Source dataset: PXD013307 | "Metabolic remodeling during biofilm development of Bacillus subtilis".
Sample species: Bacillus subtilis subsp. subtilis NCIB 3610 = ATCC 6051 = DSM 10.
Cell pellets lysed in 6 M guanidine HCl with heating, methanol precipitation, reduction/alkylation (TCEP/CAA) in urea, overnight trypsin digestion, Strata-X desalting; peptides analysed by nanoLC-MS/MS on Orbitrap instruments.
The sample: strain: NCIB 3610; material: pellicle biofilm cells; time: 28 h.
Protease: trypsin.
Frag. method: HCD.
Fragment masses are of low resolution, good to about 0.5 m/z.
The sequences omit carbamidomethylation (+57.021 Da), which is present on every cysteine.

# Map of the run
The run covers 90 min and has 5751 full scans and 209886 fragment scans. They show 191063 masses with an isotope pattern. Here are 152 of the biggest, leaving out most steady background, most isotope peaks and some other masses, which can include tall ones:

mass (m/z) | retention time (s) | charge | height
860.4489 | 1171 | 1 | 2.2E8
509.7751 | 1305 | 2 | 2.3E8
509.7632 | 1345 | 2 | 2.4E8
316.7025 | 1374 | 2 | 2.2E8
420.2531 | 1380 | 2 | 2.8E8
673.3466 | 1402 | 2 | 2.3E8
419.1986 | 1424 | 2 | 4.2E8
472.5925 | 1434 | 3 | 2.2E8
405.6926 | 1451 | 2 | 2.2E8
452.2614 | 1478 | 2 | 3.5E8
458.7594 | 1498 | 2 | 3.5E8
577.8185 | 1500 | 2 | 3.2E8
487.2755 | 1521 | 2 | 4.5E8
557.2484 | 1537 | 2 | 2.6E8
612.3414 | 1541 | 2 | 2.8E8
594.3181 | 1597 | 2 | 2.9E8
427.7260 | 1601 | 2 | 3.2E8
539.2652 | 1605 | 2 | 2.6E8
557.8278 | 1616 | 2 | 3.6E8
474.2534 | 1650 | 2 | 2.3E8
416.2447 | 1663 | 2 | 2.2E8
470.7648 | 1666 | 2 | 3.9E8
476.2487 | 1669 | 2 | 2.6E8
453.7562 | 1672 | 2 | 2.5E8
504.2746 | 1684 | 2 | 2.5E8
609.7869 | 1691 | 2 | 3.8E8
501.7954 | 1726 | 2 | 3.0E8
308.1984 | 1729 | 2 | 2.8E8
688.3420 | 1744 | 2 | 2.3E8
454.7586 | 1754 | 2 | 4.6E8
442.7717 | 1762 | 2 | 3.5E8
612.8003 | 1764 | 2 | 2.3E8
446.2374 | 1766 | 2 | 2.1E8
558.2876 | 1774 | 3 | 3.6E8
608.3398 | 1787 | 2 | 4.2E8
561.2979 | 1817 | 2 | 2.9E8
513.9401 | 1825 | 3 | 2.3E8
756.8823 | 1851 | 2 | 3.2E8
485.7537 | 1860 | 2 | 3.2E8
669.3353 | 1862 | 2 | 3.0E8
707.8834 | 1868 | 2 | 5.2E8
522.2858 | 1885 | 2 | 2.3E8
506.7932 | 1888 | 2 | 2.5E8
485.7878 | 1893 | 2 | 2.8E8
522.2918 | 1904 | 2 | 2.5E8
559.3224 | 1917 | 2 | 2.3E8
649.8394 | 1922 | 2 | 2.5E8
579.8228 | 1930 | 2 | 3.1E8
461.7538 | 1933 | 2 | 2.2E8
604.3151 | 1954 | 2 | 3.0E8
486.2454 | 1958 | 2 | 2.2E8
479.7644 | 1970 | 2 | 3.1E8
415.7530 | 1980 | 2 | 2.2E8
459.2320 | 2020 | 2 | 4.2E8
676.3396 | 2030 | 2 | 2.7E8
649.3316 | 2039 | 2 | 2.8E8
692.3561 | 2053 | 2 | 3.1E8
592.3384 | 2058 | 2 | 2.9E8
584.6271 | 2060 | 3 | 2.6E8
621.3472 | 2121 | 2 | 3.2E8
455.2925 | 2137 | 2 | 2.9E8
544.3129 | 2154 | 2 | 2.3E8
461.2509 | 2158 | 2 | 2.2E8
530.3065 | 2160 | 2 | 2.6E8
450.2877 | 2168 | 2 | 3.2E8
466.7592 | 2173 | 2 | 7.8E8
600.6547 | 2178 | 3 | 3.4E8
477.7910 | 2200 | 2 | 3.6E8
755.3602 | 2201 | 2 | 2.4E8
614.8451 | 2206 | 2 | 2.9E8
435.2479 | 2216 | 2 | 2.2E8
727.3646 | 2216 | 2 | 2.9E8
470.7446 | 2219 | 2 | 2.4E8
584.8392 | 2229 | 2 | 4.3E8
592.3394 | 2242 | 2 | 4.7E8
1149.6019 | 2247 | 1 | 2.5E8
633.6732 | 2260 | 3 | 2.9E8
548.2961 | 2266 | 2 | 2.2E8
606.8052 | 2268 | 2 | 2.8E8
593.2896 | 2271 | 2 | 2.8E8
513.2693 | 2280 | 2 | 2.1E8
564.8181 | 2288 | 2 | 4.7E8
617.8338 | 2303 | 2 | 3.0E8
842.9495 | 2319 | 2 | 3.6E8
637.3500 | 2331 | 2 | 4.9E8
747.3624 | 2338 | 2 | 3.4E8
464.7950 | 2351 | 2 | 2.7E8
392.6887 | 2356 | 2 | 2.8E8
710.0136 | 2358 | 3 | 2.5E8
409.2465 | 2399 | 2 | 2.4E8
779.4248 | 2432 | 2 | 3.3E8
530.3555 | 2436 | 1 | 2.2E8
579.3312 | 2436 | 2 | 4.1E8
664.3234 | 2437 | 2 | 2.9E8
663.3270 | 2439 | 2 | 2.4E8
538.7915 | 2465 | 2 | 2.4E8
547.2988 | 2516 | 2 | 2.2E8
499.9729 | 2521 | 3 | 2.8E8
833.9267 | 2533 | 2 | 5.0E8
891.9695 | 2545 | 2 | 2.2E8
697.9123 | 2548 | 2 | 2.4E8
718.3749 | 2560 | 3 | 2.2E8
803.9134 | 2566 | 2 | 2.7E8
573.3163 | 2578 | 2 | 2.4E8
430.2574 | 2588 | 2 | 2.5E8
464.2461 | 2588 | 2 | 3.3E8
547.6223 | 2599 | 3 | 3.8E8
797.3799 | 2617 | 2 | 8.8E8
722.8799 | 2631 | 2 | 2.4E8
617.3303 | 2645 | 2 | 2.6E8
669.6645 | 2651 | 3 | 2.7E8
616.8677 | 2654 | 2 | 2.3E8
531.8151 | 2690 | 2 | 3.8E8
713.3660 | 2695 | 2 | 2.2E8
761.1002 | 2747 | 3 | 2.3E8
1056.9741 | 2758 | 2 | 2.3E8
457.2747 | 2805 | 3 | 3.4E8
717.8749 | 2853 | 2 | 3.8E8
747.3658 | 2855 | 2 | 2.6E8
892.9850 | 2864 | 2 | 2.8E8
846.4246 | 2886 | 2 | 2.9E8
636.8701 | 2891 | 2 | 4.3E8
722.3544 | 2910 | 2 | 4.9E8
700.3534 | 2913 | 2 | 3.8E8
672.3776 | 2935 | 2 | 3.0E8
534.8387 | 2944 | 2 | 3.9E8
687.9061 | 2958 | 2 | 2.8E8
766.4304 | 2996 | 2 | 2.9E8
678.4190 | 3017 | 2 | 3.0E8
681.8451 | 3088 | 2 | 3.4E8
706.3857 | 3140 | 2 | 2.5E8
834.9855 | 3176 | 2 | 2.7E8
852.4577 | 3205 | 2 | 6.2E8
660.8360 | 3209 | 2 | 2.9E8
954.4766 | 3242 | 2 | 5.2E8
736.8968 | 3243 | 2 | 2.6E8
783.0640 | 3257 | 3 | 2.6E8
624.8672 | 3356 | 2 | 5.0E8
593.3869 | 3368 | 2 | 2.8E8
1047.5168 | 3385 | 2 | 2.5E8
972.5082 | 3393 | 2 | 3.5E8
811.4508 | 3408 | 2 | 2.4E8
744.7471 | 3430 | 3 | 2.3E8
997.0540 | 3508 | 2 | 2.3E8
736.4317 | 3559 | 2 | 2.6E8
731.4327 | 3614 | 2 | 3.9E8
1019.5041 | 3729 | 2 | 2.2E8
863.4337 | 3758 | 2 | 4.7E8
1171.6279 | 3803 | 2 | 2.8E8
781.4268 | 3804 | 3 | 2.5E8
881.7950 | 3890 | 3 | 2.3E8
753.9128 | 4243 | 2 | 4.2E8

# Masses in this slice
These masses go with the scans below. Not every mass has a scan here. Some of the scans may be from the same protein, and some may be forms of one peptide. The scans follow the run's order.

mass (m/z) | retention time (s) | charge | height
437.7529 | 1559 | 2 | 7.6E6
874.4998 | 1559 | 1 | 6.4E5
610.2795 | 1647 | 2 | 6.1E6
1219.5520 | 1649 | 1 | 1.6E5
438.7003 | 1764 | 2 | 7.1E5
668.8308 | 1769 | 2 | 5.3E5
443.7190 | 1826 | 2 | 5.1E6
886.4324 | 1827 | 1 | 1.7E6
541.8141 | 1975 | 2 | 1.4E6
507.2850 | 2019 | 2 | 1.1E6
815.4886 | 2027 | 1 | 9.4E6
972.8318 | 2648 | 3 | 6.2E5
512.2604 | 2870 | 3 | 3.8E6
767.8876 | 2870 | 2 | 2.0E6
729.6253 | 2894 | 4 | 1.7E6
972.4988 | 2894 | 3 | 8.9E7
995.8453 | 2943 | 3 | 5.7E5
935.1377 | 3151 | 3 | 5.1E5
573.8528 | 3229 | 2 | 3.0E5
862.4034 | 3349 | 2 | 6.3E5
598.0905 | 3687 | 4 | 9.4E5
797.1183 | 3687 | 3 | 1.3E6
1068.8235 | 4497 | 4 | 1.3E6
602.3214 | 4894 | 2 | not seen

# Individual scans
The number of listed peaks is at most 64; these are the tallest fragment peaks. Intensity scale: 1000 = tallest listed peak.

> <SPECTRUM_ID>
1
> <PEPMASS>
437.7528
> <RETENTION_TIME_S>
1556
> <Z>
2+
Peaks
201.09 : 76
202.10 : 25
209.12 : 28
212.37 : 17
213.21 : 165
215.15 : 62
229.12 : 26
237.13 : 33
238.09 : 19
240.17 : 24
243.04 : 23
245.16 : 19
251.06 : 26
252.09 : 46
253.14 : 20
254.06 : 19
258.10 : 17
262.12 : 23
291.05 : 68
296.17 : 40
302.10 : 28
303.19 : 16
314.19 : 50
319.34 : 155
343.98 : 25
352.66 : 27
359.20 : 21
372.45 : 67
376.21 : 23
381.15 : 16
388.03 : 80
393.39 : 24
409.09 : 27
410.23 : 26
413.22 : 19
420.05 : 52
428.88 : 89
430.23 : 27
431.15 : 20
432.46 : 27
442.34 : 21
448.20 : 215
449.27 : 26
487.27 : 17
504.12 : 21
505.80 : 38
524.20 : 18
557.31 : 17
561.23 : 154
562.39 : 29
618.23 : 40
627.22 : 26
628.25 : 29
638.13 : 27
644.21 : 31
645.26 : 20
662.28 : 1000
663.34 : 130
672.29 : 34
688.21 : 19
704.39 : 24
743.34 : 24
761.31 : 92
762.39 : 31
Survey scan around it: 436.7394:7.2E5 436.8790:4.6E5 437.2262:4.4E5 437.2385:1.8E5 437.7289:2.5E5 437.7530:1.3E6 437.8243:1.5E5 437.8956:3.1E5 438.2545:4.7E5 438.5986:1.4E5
Peptide: LVTLEGSR - 99%
Fragment annotation: [(262.12, "y2"), (319.34, "y3"), (448.20, "y4"), (561.23, "y5"), (662.28, "y6"), (761.31, "y7"), (213.21, "b2"), (314.19, "b3"), (302.10, "y3-NH3"), (430.23, "y4-H2O"), (743.34, "y7-H2O"), (296.17, "b3-H2O"), (428.88, "parent-H2O++"), (449.27, "y4 isotope"), (562.39, "y5 isotope"), (663.34, "y6 isotope"), (762.39, "y7 isotope")]

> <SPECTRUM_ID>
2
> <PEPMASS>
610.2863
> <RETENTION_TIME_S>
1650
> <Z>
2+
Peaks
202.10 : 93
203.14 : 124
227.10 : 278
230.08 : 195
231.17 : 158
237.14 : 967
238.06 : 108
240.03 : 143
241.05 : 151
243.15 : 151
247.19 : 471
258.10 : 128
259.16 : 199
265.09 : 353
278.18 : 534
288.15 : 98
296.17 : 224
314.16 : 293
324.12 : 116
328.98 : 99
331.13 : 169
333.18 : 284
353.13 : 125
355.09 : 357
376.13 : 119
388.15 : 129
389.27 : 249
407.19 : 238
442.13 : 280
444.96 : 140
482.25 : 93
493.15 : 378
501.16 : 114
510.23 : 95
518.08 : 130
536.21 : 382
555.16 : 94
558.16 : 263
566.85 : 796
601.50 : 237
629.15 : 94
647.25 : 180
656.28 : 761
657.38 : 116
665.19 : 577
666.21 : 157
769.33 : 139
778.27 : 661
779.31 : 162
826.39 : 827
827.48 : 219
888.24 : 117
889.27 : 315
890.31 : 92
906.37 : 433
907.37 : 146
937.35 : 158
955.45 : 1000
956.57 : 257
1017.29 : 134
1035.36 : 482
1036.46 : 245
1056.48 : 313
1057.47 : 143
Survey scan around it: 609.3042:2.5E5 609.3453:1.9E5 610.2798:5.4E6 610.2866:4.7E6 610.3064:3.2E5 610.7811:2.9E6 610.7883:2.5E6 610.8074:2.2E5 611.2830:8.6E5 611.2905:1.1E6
Peptide: YTEGIYCSVK - 99%
Fragment annotation: [(333.18, "y3"), (493.15, "y4"), (656.28, "y5"), (769.33, "y6"), (826.39, "y7"), (955.45, "y8"), (1056.48, "y9"), (265.09, "b2"), (376.13, "b3-H2O"), (237.14, "a2"), (601.50, "parent-H2O++"), (657.38, "y5 isotope"), (827.48, "y7 isotope"), (956.57, "y8 isotope"), (1057.47, "y9 isotope")]

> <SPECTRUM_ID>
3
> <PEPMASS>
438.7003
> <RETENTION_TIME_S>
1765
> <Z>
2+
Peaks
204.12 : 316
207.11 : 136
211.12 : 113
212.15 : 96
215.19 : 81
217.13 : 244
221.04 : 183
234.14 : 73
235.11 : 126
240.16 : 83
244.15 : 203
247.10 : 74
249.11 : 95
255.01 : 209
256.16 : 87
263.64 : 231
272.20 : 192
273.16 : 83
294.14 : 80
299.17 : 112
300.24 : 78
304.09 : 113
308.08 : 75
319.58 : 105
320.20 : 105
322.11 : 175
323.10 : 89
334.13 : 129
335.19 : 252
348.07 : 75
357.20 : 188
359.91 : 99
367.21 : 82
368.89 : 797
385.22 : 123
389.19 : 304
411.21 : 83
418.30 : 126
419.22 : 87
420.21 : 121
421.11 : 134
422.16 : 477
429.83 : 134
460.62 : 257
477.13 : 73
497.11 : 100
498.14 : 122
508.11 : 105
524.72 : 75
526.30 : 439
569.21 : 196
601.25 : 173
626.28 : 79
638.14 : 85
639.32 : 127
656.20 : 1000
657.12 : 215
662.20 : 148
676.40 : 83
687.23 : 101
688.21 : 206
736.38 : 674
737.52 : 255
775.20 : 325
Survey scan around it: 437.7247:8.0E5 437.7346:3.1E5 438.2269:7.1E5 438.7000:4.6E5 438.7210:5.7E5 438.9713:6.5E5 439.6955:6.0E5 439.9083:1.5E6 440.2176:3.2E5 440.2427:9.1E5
Peptide: GYSFSMGK - 95%
Fragment annotation: [(204.12, "y2"), (335.19, "y3"), (422.16, "y4"), (569.21, "y5"), (656.20, "y6"), (221.04, "b2"), (308.08, "b3"), (429.83, "parent-H2O++"), (657.12, "y6 isotope")]

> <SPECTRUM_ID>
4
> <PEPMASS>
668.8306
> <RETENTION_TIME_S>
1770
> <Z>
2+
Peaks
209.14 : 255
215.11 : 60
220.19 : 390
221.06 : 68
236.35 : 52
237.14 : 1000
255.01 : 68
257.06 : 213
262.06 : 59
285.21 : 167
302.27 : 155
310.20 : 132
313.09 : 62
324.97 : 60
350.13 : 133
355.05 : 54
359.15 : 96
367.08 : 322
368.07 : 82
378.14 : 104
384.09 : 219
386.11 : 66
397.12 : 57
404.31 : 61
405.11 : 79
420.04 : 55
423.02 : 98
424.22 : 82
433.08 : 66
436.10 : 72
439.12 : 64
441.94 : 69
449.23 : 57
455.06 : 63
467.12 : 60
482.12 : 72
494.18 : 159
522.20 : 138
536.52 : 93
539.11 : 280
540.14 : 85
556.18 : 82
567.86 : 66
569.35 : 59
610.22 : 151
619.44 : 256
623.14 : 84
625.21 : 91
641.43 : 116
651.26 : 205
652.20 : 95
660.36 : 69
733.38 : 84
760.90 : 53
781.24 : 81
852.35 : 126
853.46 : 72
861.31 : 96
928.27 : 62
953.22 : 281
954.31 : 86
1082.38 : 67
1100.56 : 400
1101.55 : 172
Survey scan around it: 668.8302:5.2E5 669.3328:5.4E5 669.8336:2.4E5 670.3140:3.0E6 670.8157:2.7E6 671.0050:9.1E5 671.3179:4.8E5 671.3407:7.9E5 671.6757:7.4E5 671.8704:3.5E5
Peptide: VHFTAIEGDGYK - 99%
Fragment annotation: [(310.20, "y2"), (367.08, "y3"), (482.12, "y4"), (539.11, "y5"), (781.24, "y7"), (852.35, "y8"), (953.22, "y9"), (1100.56, "y10"), (619.44, "y11++"), (237.14, "b2"), (384.09, "b3"), (556.18, "b5"), (350.13, "y3-NH3"), (522.20, "y5-NH3"), (1082.38, "y10-H2O"), (467.12, "b4-H2O"), (209.14, "a2"), (651.26, "b6-H2O or y6-NH3"), (368.07, "y3 isotope"), (540.14, "y5 isotope"), (853.46, "y8 isotope"), (954.31, "y9 isotope"), (1101.55, "y10 isotope")]

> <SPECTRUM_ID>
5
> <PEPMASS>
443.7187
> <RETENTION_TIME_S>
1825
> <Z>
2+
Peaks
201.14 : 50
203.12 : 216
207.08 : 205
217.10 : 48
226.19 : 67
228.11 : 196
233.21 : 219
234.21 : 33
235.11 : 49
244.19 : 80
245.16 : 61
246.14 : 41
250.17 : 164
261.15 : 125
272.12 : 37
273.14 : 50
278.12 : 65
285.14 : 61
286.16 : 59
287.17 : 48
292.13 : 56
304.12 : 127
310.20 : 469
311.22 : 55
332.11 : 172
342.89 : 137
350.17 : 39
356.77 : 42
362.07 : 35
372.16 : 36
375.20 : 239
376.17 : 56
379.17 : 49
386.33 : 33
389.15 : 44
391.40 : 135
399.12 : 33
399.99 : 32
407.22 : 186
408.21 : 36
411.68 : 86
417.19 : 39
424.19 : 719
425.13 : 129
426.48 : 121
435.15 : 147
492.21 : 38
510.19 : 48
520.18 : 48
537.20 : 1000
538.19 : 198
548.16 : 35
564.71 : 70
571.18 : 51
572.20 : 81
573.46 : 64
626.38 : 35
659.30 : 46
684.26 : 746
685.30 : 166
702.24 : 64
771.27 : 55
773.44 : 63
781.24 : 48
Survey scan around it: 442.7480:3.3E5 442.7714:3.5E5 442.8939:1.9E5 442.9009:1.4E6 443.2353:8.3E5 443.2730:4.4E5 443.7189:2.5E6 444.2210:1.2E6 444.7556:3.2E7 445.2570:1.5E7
Peptide: DSFINYK - 90%
Fragment annotation: [(310.20, "y2"), (424.19, "y3"), (537.20, "y4"), (684.26, "y5"), (342.89, "y5++"), (203.12, "b2"), (350.17, "b3"), (292.13, "y2-H2O"), (407.22, "y3-NH3"), (332.11, "b3-H2O"), (408.21, "y3-NH3 isotope"), (425.13, "y3 isotope"), (538.19, "y4 isotope"), (685.30, "y5 isotope")]

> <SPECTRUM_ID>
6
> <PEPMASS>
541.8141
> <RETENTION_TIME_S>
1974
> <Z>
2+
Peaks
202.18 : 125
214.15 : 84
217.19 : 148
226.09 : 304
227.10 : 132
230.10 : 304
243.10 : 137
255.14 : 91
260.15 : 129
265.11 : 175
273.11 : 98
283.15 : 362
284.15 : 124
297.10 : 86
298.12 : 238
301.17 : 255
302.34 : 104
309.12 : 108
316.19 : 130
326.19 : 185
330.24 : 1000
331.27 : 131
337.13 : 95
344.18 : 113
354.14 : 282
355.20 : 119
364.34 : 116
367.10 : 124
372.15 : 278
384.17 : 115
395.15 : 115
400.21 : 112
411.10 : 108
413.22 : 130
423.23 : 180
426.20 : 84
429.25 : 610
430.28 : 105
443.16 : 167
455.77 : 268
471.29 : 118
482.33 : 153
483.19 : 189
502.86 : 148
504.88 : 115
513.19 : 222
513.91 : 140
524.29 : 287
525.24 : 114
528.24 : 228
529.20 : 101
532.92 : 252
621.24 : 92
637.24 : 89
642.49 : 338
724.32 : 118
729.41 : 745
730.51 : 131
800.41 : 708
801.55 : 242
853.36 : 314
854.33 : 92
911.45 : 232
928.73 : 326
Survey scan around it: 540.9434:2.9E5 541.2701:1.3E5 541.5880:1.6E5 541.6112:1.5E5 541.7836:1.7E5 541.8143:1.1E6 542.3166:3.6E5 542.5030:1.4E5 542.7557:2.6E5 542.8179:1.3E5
Peptide: unknown

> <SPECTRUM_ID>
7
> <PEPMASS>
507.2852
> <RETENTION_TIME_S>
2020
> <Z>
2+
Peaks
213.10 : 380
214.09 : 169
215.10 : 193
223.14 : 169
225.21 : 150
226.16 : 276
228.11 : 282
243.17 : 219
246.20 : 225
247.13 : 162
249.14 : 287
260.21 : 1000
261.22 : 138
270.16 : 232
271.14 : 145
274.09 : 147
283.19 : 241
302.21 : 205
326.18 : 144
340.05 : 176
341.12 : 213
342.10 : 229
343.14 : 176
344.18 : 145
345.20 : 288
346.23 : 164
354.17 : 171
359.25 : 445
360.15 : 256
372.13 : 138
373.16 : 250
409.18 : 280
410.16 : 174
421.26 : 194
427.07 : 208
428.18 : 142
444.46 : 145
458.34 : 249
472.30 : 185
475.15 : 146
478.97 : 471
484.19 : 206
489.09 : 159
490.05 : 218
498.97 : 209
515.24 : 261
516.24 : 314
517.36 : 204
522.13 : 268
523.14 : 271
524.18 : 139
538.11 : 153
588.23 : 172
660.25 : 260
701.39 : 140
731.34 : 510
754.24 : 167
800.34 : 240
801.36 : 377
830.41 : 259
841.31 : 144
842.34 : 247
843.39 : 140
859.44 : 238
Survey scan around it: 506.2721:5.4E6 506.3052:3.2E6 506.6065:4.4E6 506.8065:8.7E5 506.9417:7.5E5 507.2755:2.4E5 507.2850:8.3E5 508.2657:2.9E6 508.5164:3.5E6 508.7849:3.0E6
Peptide: GPQASN(deam)VVKL - 98%
Fragment annotation: [(260.21, "y2"), (359.25, "y3"), (458.34, "y4"), (731.34, "y7"), (859.44, "y8"), (478.97, "y9++"), (283.19, "b3"), (354.17, "b4"), (243.17, "y2-NH3"), (326.18, "a4")]

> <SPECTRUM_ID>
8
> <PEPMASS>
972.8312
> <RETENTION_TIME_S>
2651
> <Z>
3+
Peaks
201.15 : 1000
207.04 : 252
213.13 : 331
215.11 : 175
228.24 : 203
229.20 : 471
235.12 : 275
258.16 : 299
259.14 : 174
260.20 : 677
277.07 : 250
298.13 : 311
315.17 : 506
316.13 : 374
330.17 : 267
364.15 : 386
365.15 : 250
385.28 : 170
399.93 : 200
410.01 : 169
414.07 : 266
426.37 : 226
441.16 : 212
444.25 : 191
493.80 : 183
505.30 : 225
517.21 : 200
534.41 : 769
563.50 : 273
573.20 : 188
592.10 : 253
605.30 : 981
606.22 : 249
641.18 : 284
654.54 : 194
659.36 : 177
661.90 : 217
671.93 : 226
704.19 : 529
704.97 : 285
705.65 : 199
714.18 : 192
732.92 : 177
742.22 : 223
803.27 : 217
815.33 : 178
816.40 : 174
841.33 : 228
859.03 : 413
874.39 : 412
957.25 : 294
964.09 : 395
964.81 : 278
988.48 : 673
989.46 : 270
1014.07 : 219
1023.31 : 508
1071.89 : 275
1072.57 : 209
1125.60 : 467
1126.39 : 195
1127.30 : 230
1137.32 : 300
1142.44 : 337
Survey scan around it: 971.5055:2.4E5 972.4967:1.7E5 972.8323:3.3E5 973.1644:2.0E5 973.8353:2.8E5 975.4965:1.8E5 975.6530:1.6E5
Peptide: SLEEGQEVSFEIVEGNRGPQASNVVKL picked at isotope +1 - 30% or SLEEGQEVSFEIVEGN(deam)RGPQASNVVKL - 20% or SLEEGQEVSFEIVEGNRGPQ(deam)ASNVVKL - 15% or SLEEGQEVSFEIVEGNRGPQASN(deam)VVKL - 15%
Fragment annotation (top candidate): [(260.20, "y2"), (659.36, "y6"), (1072.57, "y20++"), (201.15, "b2"), (330.17, "b3"), (874.39, "b16++"), (441.16, "b4-H2O or y4-NH3"), (841.33, "y16++ or y8-NH3")]

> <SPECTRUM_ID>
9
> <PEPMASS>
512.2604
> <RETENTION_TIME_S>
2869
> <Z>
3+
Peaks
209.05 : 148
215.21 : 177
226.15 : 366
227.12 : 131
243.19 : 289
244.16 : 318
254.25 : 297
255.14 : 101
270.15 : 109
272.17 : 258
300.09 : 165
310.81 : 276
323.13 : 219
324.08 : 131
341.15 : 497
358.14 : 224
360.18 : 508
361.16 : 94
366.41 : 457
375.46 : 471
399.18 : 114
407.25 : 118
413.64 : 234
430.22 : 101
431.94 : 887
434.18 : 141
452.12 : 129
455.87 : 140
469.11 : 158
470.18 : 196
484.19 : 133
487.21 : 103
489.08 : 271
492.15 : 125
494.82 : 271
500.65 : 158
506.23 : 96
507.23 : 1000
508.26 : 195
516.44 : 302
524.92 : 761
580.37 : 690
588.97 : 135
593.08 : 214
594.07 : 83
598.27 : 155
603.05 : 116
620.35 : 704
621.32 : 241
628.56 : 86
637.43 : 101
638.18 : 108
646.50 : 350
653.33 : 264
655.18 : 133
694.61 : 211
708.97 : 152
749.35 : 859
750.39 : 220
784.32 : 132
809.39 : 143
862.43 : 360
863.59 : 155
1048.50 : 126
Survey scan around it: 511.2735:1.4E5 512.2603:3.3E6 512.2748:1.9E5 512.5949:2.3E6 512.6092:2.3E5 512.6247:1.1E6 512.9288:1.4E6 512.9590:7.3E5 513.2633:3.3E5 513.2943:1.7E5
Peptide: ENDQWLEIFGKR - 99%
Fragment annotation: [(360.18, "y3"), (507.23, "y4"), (254.25, "y4++"), (620.35, "y5"), (310.81, "y5++"), (749.35, "y6"), (375.46, "y6++"), (862.43, "y7"), (431.94, "y7++"), (1048.50, "y8"), (524.92, "y8++"), (588.97, "y9++"), (646.50, "y10++"), (487.21, "b4"), (469.11, "b4-H2O"), (655.18, "b5-H2O"), (244.16, "b2 or b4++"), (361.16, "y3 isotope"), (508.26, "y4 isotope"), (621.32, "y5 isotope"), (750.39, "y6 isotope"), (863.59, "y7 isotope")]

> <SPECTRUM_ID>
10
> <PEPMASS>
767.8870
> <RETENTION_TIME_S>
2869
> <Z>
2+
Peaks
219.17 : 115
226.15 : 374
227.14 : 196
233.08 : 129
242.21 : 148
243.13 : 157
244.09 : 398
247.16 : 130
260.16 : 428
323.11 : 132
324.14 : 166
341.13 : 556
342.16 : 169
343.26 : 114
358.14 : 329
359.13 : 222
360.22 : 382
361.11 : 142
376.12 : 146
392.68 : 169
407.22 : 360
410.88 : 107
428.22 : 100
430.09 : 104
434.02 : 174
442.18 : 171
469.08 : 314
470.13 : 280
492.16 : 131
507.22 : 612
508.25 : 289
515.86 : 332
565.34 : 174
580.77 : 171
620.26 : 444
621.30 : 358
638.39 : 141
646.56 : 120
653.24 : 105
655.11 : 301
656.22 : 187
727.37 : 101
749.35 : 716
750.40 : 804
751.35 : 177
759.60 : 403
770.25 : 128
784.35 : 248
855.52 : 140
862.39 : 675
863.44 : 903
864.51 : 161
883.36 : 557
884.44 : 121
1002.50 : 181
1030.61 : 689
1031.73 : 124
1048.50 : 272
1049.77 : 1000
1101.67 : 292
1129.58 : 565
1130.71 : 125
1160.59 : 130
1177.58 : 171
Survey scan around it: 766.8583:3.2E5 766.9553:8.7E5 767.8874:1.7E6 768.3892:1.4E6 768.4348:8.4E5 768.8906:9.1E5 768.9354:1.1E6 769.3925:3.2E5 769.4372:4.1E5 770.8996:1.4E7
Same neutral mass as scan 9, at another charge and at about the same time. The peaks in common include that scan's y3, y4, y5, y6, y7, y8 and y10++.
Peptide: ENDQWLEIFGKR - 99%
Fragment annotation: [(360.22, "y3"), (507.22, "y4"), (620.26, "y5"), (749.35, "y6"), (862.39, "y7"), (1048.50, "y8"), (646.56, "y10++"), (244.09, "b2"), (226.15, "b2-H2O"), (341.13, "b3-H2O"), (469.08, "b4-H2O"), (655.11, "b5-H2O")]

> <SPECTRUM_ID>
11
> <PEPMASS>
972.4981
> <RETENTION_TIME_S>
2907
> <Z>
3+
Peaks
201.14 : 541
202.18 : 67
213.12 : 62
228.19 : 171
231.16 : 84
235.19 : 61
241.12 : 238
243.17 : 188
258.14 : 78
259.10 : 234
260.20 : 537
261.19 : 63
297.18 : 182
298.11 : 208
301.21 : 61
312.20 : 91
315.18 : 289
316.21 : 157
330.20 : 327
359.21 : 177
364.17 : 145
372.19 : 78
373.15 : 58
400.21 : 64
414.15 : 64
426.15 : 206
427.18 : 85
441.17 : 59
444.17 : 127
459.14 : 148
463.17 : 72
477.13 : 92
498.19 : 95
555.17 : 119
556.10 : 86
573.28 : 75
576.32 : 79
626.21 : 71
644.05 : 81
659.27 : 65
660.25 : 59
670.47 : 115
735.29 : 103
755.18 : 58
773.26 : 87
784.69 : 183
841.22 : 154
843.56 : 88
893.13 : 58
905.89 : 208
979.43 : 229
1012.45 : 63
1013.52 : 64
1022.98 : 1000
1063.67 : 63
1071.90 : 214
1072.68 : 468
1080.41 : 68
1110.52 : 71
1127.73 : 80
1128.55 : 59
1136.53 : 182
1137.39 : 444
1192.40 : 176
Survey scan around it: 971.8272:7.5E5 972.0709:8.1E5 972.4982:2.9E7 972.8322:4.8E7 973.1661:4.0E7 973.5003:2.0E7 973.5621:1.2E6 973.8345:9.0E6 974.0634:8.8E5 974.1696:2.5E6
Peptide: SLEEGQEVSFEIVEGNRGPQASNVVKL - 99%
Fragment annotation: [(260.20, "y2"), (359.21, "y3"), (659.27, "y6"), (1012.45, "y10"), (670.47, "y13++"), (735.29, "y14++"), (784.69, "y15++"), (841.22, "y16++"), (979.43, "y18++"), (1022.98, "y19++"), (1071.90, "y20++"), (1136.53, "y21++"), (201.14, "b2"), (330.20, "b3"), (459.14, "b4"), (773.26, "b7"), (243.17, "y2-NH3"), (1013.52, "y19-H2O++"), (1127.73, "y21-H2O++"), (312.20, "b3-H2O"), (441.17, "b4-H2O"), (498.19, "b5-H2O"), (626.21, "b6-H2O"), (905.89, "y25+++ or y17++")]

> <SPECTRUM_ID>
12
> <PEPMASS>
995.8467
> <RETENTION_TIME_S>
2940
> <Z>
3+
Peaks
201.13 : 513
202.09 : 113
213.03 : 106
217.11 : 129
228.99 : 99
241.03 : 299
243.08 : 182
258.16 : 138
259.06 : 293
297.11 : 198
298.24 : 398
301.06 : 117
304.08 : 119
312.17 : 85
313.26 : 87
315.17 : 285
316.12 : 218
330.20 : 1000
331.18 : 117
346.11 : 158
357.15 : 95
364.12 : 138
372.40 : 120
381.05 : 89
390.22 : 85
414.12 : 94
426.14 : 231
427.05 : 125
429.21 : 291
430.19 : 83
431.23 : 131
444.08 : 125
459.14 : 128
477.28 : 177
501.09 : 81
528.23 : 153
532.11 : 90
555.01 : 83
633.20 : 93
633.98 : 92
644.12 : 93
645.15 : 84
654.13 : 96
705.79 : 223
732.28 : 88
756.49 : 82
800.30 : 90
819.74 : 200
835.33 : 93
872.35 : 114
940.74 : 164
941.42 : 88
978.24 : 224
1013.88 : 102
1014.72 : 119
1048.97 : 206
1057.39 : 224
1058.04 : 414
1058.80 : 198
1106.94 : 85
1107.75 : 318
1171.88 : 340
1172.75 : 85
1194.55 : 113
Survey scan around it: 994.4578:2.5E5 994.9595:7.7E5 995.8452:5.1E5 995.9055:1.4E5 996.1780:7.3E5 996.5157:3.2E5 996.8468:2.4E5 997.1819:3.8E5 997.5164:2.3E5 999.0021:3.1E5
Relative to scan 11, the neutral mass is about 70.05 Da heavier. The peaks in common include scan 11's b2 and b4. Shifted by that mass, divided by the ion's charge: scan 11's y3 to 429.21, y15++ to 819.74, y19++ to 1058.04, y20++ to 1106.94, y21++ to 1171.88.
Peptide: SLEEGQEVSFEIVEGNRGPQASNVVK(but)L - 55%
Fragment annotation: [(429.21, "y3"), (528.23, "y4"), (800.30, "y7"), (819.74, "y15++"), (940.74, "y17++"), (1013.88, "y18++"), (1058.04, "y19++"), (1106.94, "y20++"), (1171.88, "y21++"), (201.13, "b2"), (459.14, "b4"), (644.12, "b6"), (872.35, "b8"), (941.42, "b9-H2O"), (312.17, "b3-H2O or y2-H2O"), (330.20, "y2 or b3"), (705.79, "y13++ or y19+++"), (430.19, "y3 isotope")]

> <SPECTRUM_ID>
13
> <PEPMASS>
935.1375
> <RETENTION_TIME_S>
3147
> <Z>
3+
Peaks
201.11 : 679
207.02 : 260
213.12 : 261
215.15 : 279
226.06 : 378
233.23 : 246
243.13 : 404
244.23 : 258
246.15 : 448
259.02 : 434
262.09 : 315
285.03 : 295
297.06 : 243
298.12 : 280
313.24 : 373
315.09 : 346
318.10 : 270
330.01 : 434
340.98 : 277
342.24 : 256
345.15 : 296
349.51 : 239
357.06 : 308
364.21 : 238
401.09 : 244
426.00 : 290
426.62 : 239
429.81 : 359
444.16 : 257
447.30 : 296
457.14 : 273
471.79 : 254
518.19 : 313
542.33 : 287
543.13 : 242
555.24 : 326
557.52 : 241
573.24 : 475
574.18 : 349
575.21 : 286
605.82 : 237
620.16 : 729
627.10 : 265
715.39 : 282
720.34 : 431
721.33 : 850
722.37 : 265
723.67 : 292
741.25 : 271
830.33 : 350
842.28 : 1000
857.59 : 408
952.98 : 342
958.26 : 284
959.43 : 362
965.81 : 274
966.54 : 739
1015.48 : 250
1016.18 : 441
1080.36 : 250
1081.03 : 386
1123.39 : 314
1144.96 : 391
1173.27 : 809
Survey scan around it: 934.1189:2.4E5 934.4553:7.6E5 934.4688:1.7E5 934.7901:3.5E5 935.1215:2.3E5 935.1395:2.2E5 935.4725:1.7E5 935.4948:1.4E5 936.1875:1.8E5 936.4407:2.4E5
Peptide: SLEEGQEVSFEIVEGNRGPQASNVVK picked at isotope +1 - 45% or SLEEGQEVSFEIVEGN(deam)RGPQASNVVK - 15% or SLEEGQEVSFEIVEGNRGPQASN(deam)VVK - 10%
Fragment annotation (top candidate): [(246.15, "y2"), (345.15, "y3"), (1015.48, "y19++"), (1080.36, "y20++"), (720.34, "y20+++"), (201.11, "b2"), (330.01, "b3"), (959.43, "b9"), (715.39, "b13-H2O++")]

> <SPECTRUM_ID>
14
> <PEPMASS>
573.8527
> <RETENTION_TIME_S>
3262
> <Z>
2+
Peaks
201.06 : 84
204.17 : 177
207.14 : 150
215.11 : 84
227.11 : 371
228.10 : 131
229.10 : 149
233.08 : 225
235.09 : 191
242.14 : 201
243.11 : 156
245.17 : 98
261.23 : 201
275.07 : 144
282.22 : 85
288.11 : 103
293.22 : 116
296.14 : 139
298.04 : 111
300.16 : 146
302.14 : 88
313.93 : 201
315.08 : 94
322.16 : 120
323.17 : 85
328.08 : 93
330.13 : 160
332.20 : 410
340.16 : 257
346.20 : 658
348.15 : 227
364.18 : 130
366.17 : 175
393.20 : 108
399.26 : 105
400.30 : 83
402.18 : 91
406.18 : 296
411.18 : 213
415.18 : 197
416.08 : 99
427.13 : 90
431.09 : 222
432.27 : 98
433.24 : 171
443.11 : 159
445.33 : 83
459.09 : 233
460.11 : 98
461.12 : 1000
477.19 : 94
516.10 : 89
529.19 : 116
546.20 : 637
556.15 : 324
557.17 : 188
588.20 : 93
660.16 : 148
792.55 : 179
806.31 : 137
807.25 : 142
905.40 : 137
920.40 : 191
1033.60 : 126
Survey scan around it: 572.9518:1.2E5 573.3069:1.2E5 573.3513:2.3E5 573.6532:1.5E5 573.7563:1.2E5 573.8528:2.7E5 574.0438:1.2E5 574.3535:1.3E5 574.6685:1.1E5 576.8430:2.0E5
Peptide: unidentified

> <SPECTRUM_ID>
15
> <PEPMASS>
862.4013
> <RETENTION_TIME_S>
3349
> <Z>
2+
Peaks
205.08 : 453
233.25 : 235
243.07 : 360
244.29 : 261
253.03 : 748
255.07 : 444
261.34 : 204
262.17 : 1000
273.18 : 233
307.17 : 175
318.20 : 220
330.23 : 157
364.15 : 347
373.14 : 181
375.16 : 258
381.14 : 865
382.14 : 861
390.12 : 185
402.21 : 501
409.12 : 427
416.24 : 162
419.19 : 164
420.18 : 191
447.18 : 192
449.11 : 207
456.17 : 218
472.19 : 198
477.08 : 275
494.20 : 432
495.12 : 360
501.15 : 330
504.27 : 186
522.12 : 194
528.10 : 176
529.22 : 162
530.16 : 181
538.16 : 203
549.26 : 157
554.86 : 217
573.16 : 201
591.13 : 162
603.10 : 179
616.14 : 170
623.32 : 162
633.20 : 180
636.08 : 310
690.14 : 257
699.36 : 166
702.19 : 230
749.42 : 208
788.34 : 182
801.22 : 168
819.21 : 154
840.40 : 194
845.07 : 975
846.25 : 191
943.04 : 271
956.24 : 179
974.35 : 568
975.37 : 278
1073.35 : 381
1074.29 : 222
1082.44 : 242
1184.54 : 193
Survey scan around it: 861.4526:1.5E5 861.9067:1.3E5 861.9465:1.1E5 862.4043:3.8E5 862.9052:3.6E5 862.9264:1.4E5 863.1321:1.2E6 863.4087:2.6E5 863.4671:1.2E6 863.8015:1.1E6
Peptide: GFGFIEVEGGDDVFVH - 99%
Fragment annotation: [(255.07, "y2"), (402.21, "y3"), (501.15, "y4"), (616.14, "y5"), (788.34, "y7"), (845.07, "y8"), (974.35, "y9"), (1073.35, "y10"), (205.08, "b2"), (262.17, "b3"), (409.12, "b4"), (522.12, "b5"), (1184.54, "y11-H2O"), (504.27, "b5-H2O"), (633.20, "b6-H2O"), (381.14, "a4"), (494.20, "a5"), (623.32, "a6"), (846.25, "y8 isotope"), (1074.29, "y10 isotope")]

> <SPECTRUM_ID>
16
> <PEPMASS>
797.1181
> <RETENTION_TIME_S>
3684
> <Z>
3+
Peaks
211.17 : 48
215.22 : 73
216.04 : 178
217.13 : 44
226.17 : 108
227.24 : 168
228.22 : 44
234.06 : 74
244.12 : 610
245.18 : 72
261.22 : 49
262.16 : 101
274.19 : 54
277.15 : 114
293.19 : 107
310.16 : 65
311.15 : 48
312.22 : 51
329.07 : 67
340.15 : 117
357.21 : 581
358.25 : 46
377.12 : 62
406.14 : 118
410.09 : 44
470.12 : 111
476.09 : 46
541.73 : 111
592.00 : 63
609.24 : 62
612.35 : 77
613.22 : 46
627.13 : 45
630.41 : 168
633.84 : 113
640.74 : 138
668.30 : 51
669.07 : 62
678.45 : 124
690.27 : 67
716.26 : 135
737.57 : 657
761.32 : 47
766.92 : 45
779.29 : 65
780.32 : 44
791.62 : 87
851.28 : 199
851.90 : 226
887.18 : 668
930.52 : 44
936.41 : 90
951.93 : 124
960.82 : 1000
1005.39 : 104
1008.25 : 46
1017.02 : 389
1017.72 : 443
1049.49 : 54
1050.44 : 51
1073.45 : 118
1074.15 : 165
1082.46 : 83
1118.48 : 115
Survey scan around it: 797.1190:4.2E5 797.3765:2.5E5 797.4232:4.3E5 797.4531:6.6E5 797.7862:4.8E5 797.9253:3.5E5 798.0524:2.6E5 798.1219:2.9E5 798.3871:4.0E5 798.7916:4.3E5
Peptide: NEILFAIDHLNEIVRPNLLR - 90%
Fragment annotation: [(669.07, "y11++"), (737.57, "y12++"), (851.90, "y14++"), (887.18, "y15++"), (960.82, "y16++"), (1017.02, "y17++"), (678.45, "y17+++"), (716.26, "y18+++"), (244.12, "b2"), (357.21, "b3"), (470.12, "b4"), (226.17, "b2-H2O"), (340.15, "b3-NH3"), (216.04, "a2"), (640.74, "b11++ or y16+++"), (358.25, "b3 isotope")]

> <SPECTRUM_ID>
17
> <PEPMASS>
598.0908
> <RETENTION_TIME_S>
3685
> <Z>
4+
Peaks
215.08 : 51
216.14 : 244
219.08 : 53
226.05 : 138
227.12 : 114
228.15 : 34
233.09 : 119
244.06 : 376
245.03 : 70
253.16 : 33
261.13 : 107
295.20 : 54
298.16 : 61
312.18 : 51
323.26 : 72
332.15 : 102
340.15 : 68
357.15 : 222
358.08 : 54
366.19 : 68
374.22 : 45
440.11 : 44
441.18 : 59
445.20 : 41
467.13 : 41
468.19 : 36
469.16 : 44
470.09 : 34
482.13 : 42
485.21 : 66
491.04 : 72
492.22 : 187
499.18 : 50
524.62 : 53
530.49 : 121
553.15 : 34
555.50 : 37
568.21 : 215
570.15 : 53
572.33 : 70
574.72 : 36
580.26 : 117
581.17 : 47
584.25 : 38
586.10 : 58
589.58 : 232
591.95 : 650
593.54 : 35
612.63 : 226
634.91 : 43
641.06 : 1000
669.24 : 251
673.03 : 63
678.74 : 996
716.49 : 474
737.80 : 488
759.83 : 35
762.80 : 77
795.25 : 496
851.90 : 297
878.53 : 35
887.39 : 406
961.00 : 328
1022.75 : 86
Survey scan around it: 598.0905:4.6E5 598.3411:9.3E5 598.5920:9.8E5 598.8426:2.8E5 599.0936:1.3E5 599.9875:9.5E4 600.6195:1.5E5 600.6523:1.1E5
The same neutral mass as scan 16, in a different charge state and at about the same time. Shared peaks include that scan's b3, y11++, y12++, y14++, y15++, y16++, y17+++ and y18+++.
Peptide: NEILFAIDHLNEIVRPNLLR - 99%
Fragment annotation: [(612.63, "y10++"), (669.24, "y11++"), (737.80, "y12++"), (492.22, "y12+++"), (795.25, "y13++"), (530.49, "y13+++"), (851.90, "y14++"), (568.21, "y14+++"), (887.39, "y15++"), (591.95, "y15+++"), (961.00, "y16++"), (678.74, "y17+++"), (716.49, "y18+++"), (244.06, "b2"), (357.15, "b3"), (226.05, "b2-H2O"), (340.15, "b3-NH3"), (216.14, "a2"), (641.06, "b11++ or y16+++"), (358.08, "b3 isotope")]

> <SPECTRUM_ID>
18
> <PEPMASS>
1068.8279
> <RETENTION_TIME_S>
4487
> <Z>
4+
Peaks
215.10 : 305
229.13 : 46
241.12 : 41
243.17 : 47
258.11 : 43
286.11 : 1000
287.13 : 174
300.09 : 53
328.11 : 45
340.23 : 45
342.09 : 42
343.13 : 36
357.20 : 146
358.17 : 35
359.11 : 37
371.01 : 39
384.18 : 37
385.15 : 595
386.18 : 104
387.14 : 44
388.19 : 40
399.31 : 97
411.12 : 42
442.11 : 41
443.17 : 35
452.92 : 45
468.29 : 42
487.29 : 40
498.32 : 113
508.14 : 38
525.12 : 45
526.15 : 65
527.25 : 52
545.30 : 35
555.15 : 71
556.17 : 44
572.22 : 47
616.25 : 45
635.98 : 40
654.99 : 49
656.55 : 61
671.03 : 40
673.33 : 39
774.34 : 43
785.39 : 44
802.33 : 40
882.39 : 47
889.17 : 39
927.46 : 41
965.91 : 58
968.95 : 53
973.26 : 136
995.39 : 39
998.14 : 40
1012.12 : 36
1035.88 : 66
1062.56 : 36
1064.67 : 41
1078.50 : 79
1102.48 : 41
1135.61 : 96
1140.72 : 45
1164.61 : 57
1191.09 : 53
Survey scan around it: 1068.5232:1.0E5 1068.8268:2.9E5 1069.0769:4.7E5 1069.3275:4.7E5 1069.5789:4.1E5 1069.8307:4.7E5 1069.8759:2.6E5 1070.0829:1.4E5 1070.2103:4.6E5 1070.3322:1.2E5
Peptide: not identified

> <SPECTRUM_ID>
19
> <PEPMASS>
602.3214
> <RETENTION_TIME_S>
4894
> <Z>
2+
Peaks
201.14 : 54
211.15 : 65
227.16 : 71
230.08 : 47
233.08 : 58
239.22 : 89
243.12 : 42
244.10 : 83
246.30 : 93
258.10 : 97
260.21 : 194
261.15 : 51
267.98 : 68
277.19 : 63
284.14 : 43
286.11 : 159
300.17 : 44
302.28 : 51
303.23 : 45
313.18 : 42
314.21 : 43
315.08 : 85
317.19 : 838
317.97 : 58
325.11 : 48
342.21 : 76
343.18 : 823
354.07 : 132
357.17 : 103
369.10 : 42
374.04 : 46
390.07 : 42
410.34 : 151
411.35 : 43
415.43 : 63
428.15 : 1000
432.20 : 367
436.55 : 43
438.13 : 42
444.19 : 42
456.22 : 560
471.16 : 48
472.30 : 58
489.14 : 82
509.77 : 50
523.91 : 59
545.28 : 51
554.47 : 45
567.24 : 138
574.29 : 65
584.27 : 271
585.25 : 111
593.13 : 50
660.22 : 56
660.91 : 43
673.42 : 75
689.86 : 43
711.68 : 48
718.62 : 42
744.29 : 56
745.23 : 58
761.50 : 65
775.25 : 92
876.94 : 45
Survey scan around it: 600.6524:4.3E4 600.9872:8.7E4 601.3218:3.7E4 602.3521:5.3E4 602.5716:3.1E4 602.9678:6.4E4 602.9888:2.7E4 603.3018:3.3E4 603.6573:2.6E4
Peptide: none found

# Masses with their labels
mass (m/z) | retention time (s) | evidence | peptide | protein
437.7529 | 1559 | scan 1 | LVTLEGSR | aadK
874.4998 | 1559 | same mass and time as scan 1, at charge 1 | LVTLEGSR | aadK
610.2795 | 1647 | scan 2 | YTEGIYCSVK | aadK
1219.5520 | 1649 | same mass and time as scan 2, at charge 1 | YTEGIYCSVK | aadK
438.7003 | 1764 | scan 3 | GYSFSMGK | aadK
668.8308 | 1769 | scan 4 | VHFTAIEGDGYK | cspD
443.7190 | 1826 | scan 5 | DSFINYK | aadK
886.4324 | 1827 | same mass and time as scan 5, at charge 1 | DSFINYK | aadK
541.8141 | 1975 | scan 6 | unlabelled | -
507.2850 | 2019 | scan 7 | GPQASN(deam)VVKL | cspD
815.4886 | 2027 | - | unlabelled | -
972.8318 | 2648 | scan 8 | SLEEGQEVSFEIVEGNRGPQASNVVKL picked at isotope +1 (only a guess) | cspD, if the peptide is right
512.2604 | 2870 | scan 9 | ENDQWLEIFGKR | aadK
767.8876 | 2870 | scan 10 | ENDQWLEIFGKR | aadK
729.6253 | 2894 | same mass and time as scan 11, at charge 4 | SLEEGQEVSFEIVEGNRGPQASNVVKL | cspD
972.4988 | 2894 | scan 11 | SLEEGQEVSFEIVEGNRGPQASNVVKL | cspD
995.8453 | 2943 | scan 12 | SLEEGQEVSFEIVEGNRGPQASNVVK(but)L (uncertain) | cspD, if the peptide is right
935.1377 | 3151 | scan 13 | SLEEGQEVSFEIVEGNRGPQASNVVK picked at isotope +1 (only a guess) | cspD, if the peptide is right
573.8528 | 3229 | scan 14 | unlabelled | -
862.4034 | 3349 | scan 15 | GFGFIEVEGGDDVFVH | cspD
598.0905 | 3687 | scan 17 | NEILFAIDHLNEIVRPNLLR | aadK
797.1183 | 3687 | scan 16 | NEILFAIDHLNEIVRPNLLR | aadK
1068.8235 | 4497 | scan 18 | unlabelled | -
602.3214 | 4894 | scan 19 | unlabelled | -

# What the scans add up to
- Scans 1, 2, 3, 5, 9, 10, 16 and 17: 6 peptides of Aminoglycoside 6-adenylyltransferase (aadK, P17585). These scans cover residues 23-30, 57-68, 128-134, 173-192, 203-210 and 275-284 of its 284 residues.
- Scans 4, 7, 11 and 15: 4 peptides of Cold shock protein CspD (cspD, P51777). These scans cover residues 14-66 of its 66 residues. Scans 8, 12 and 13 may belong here too.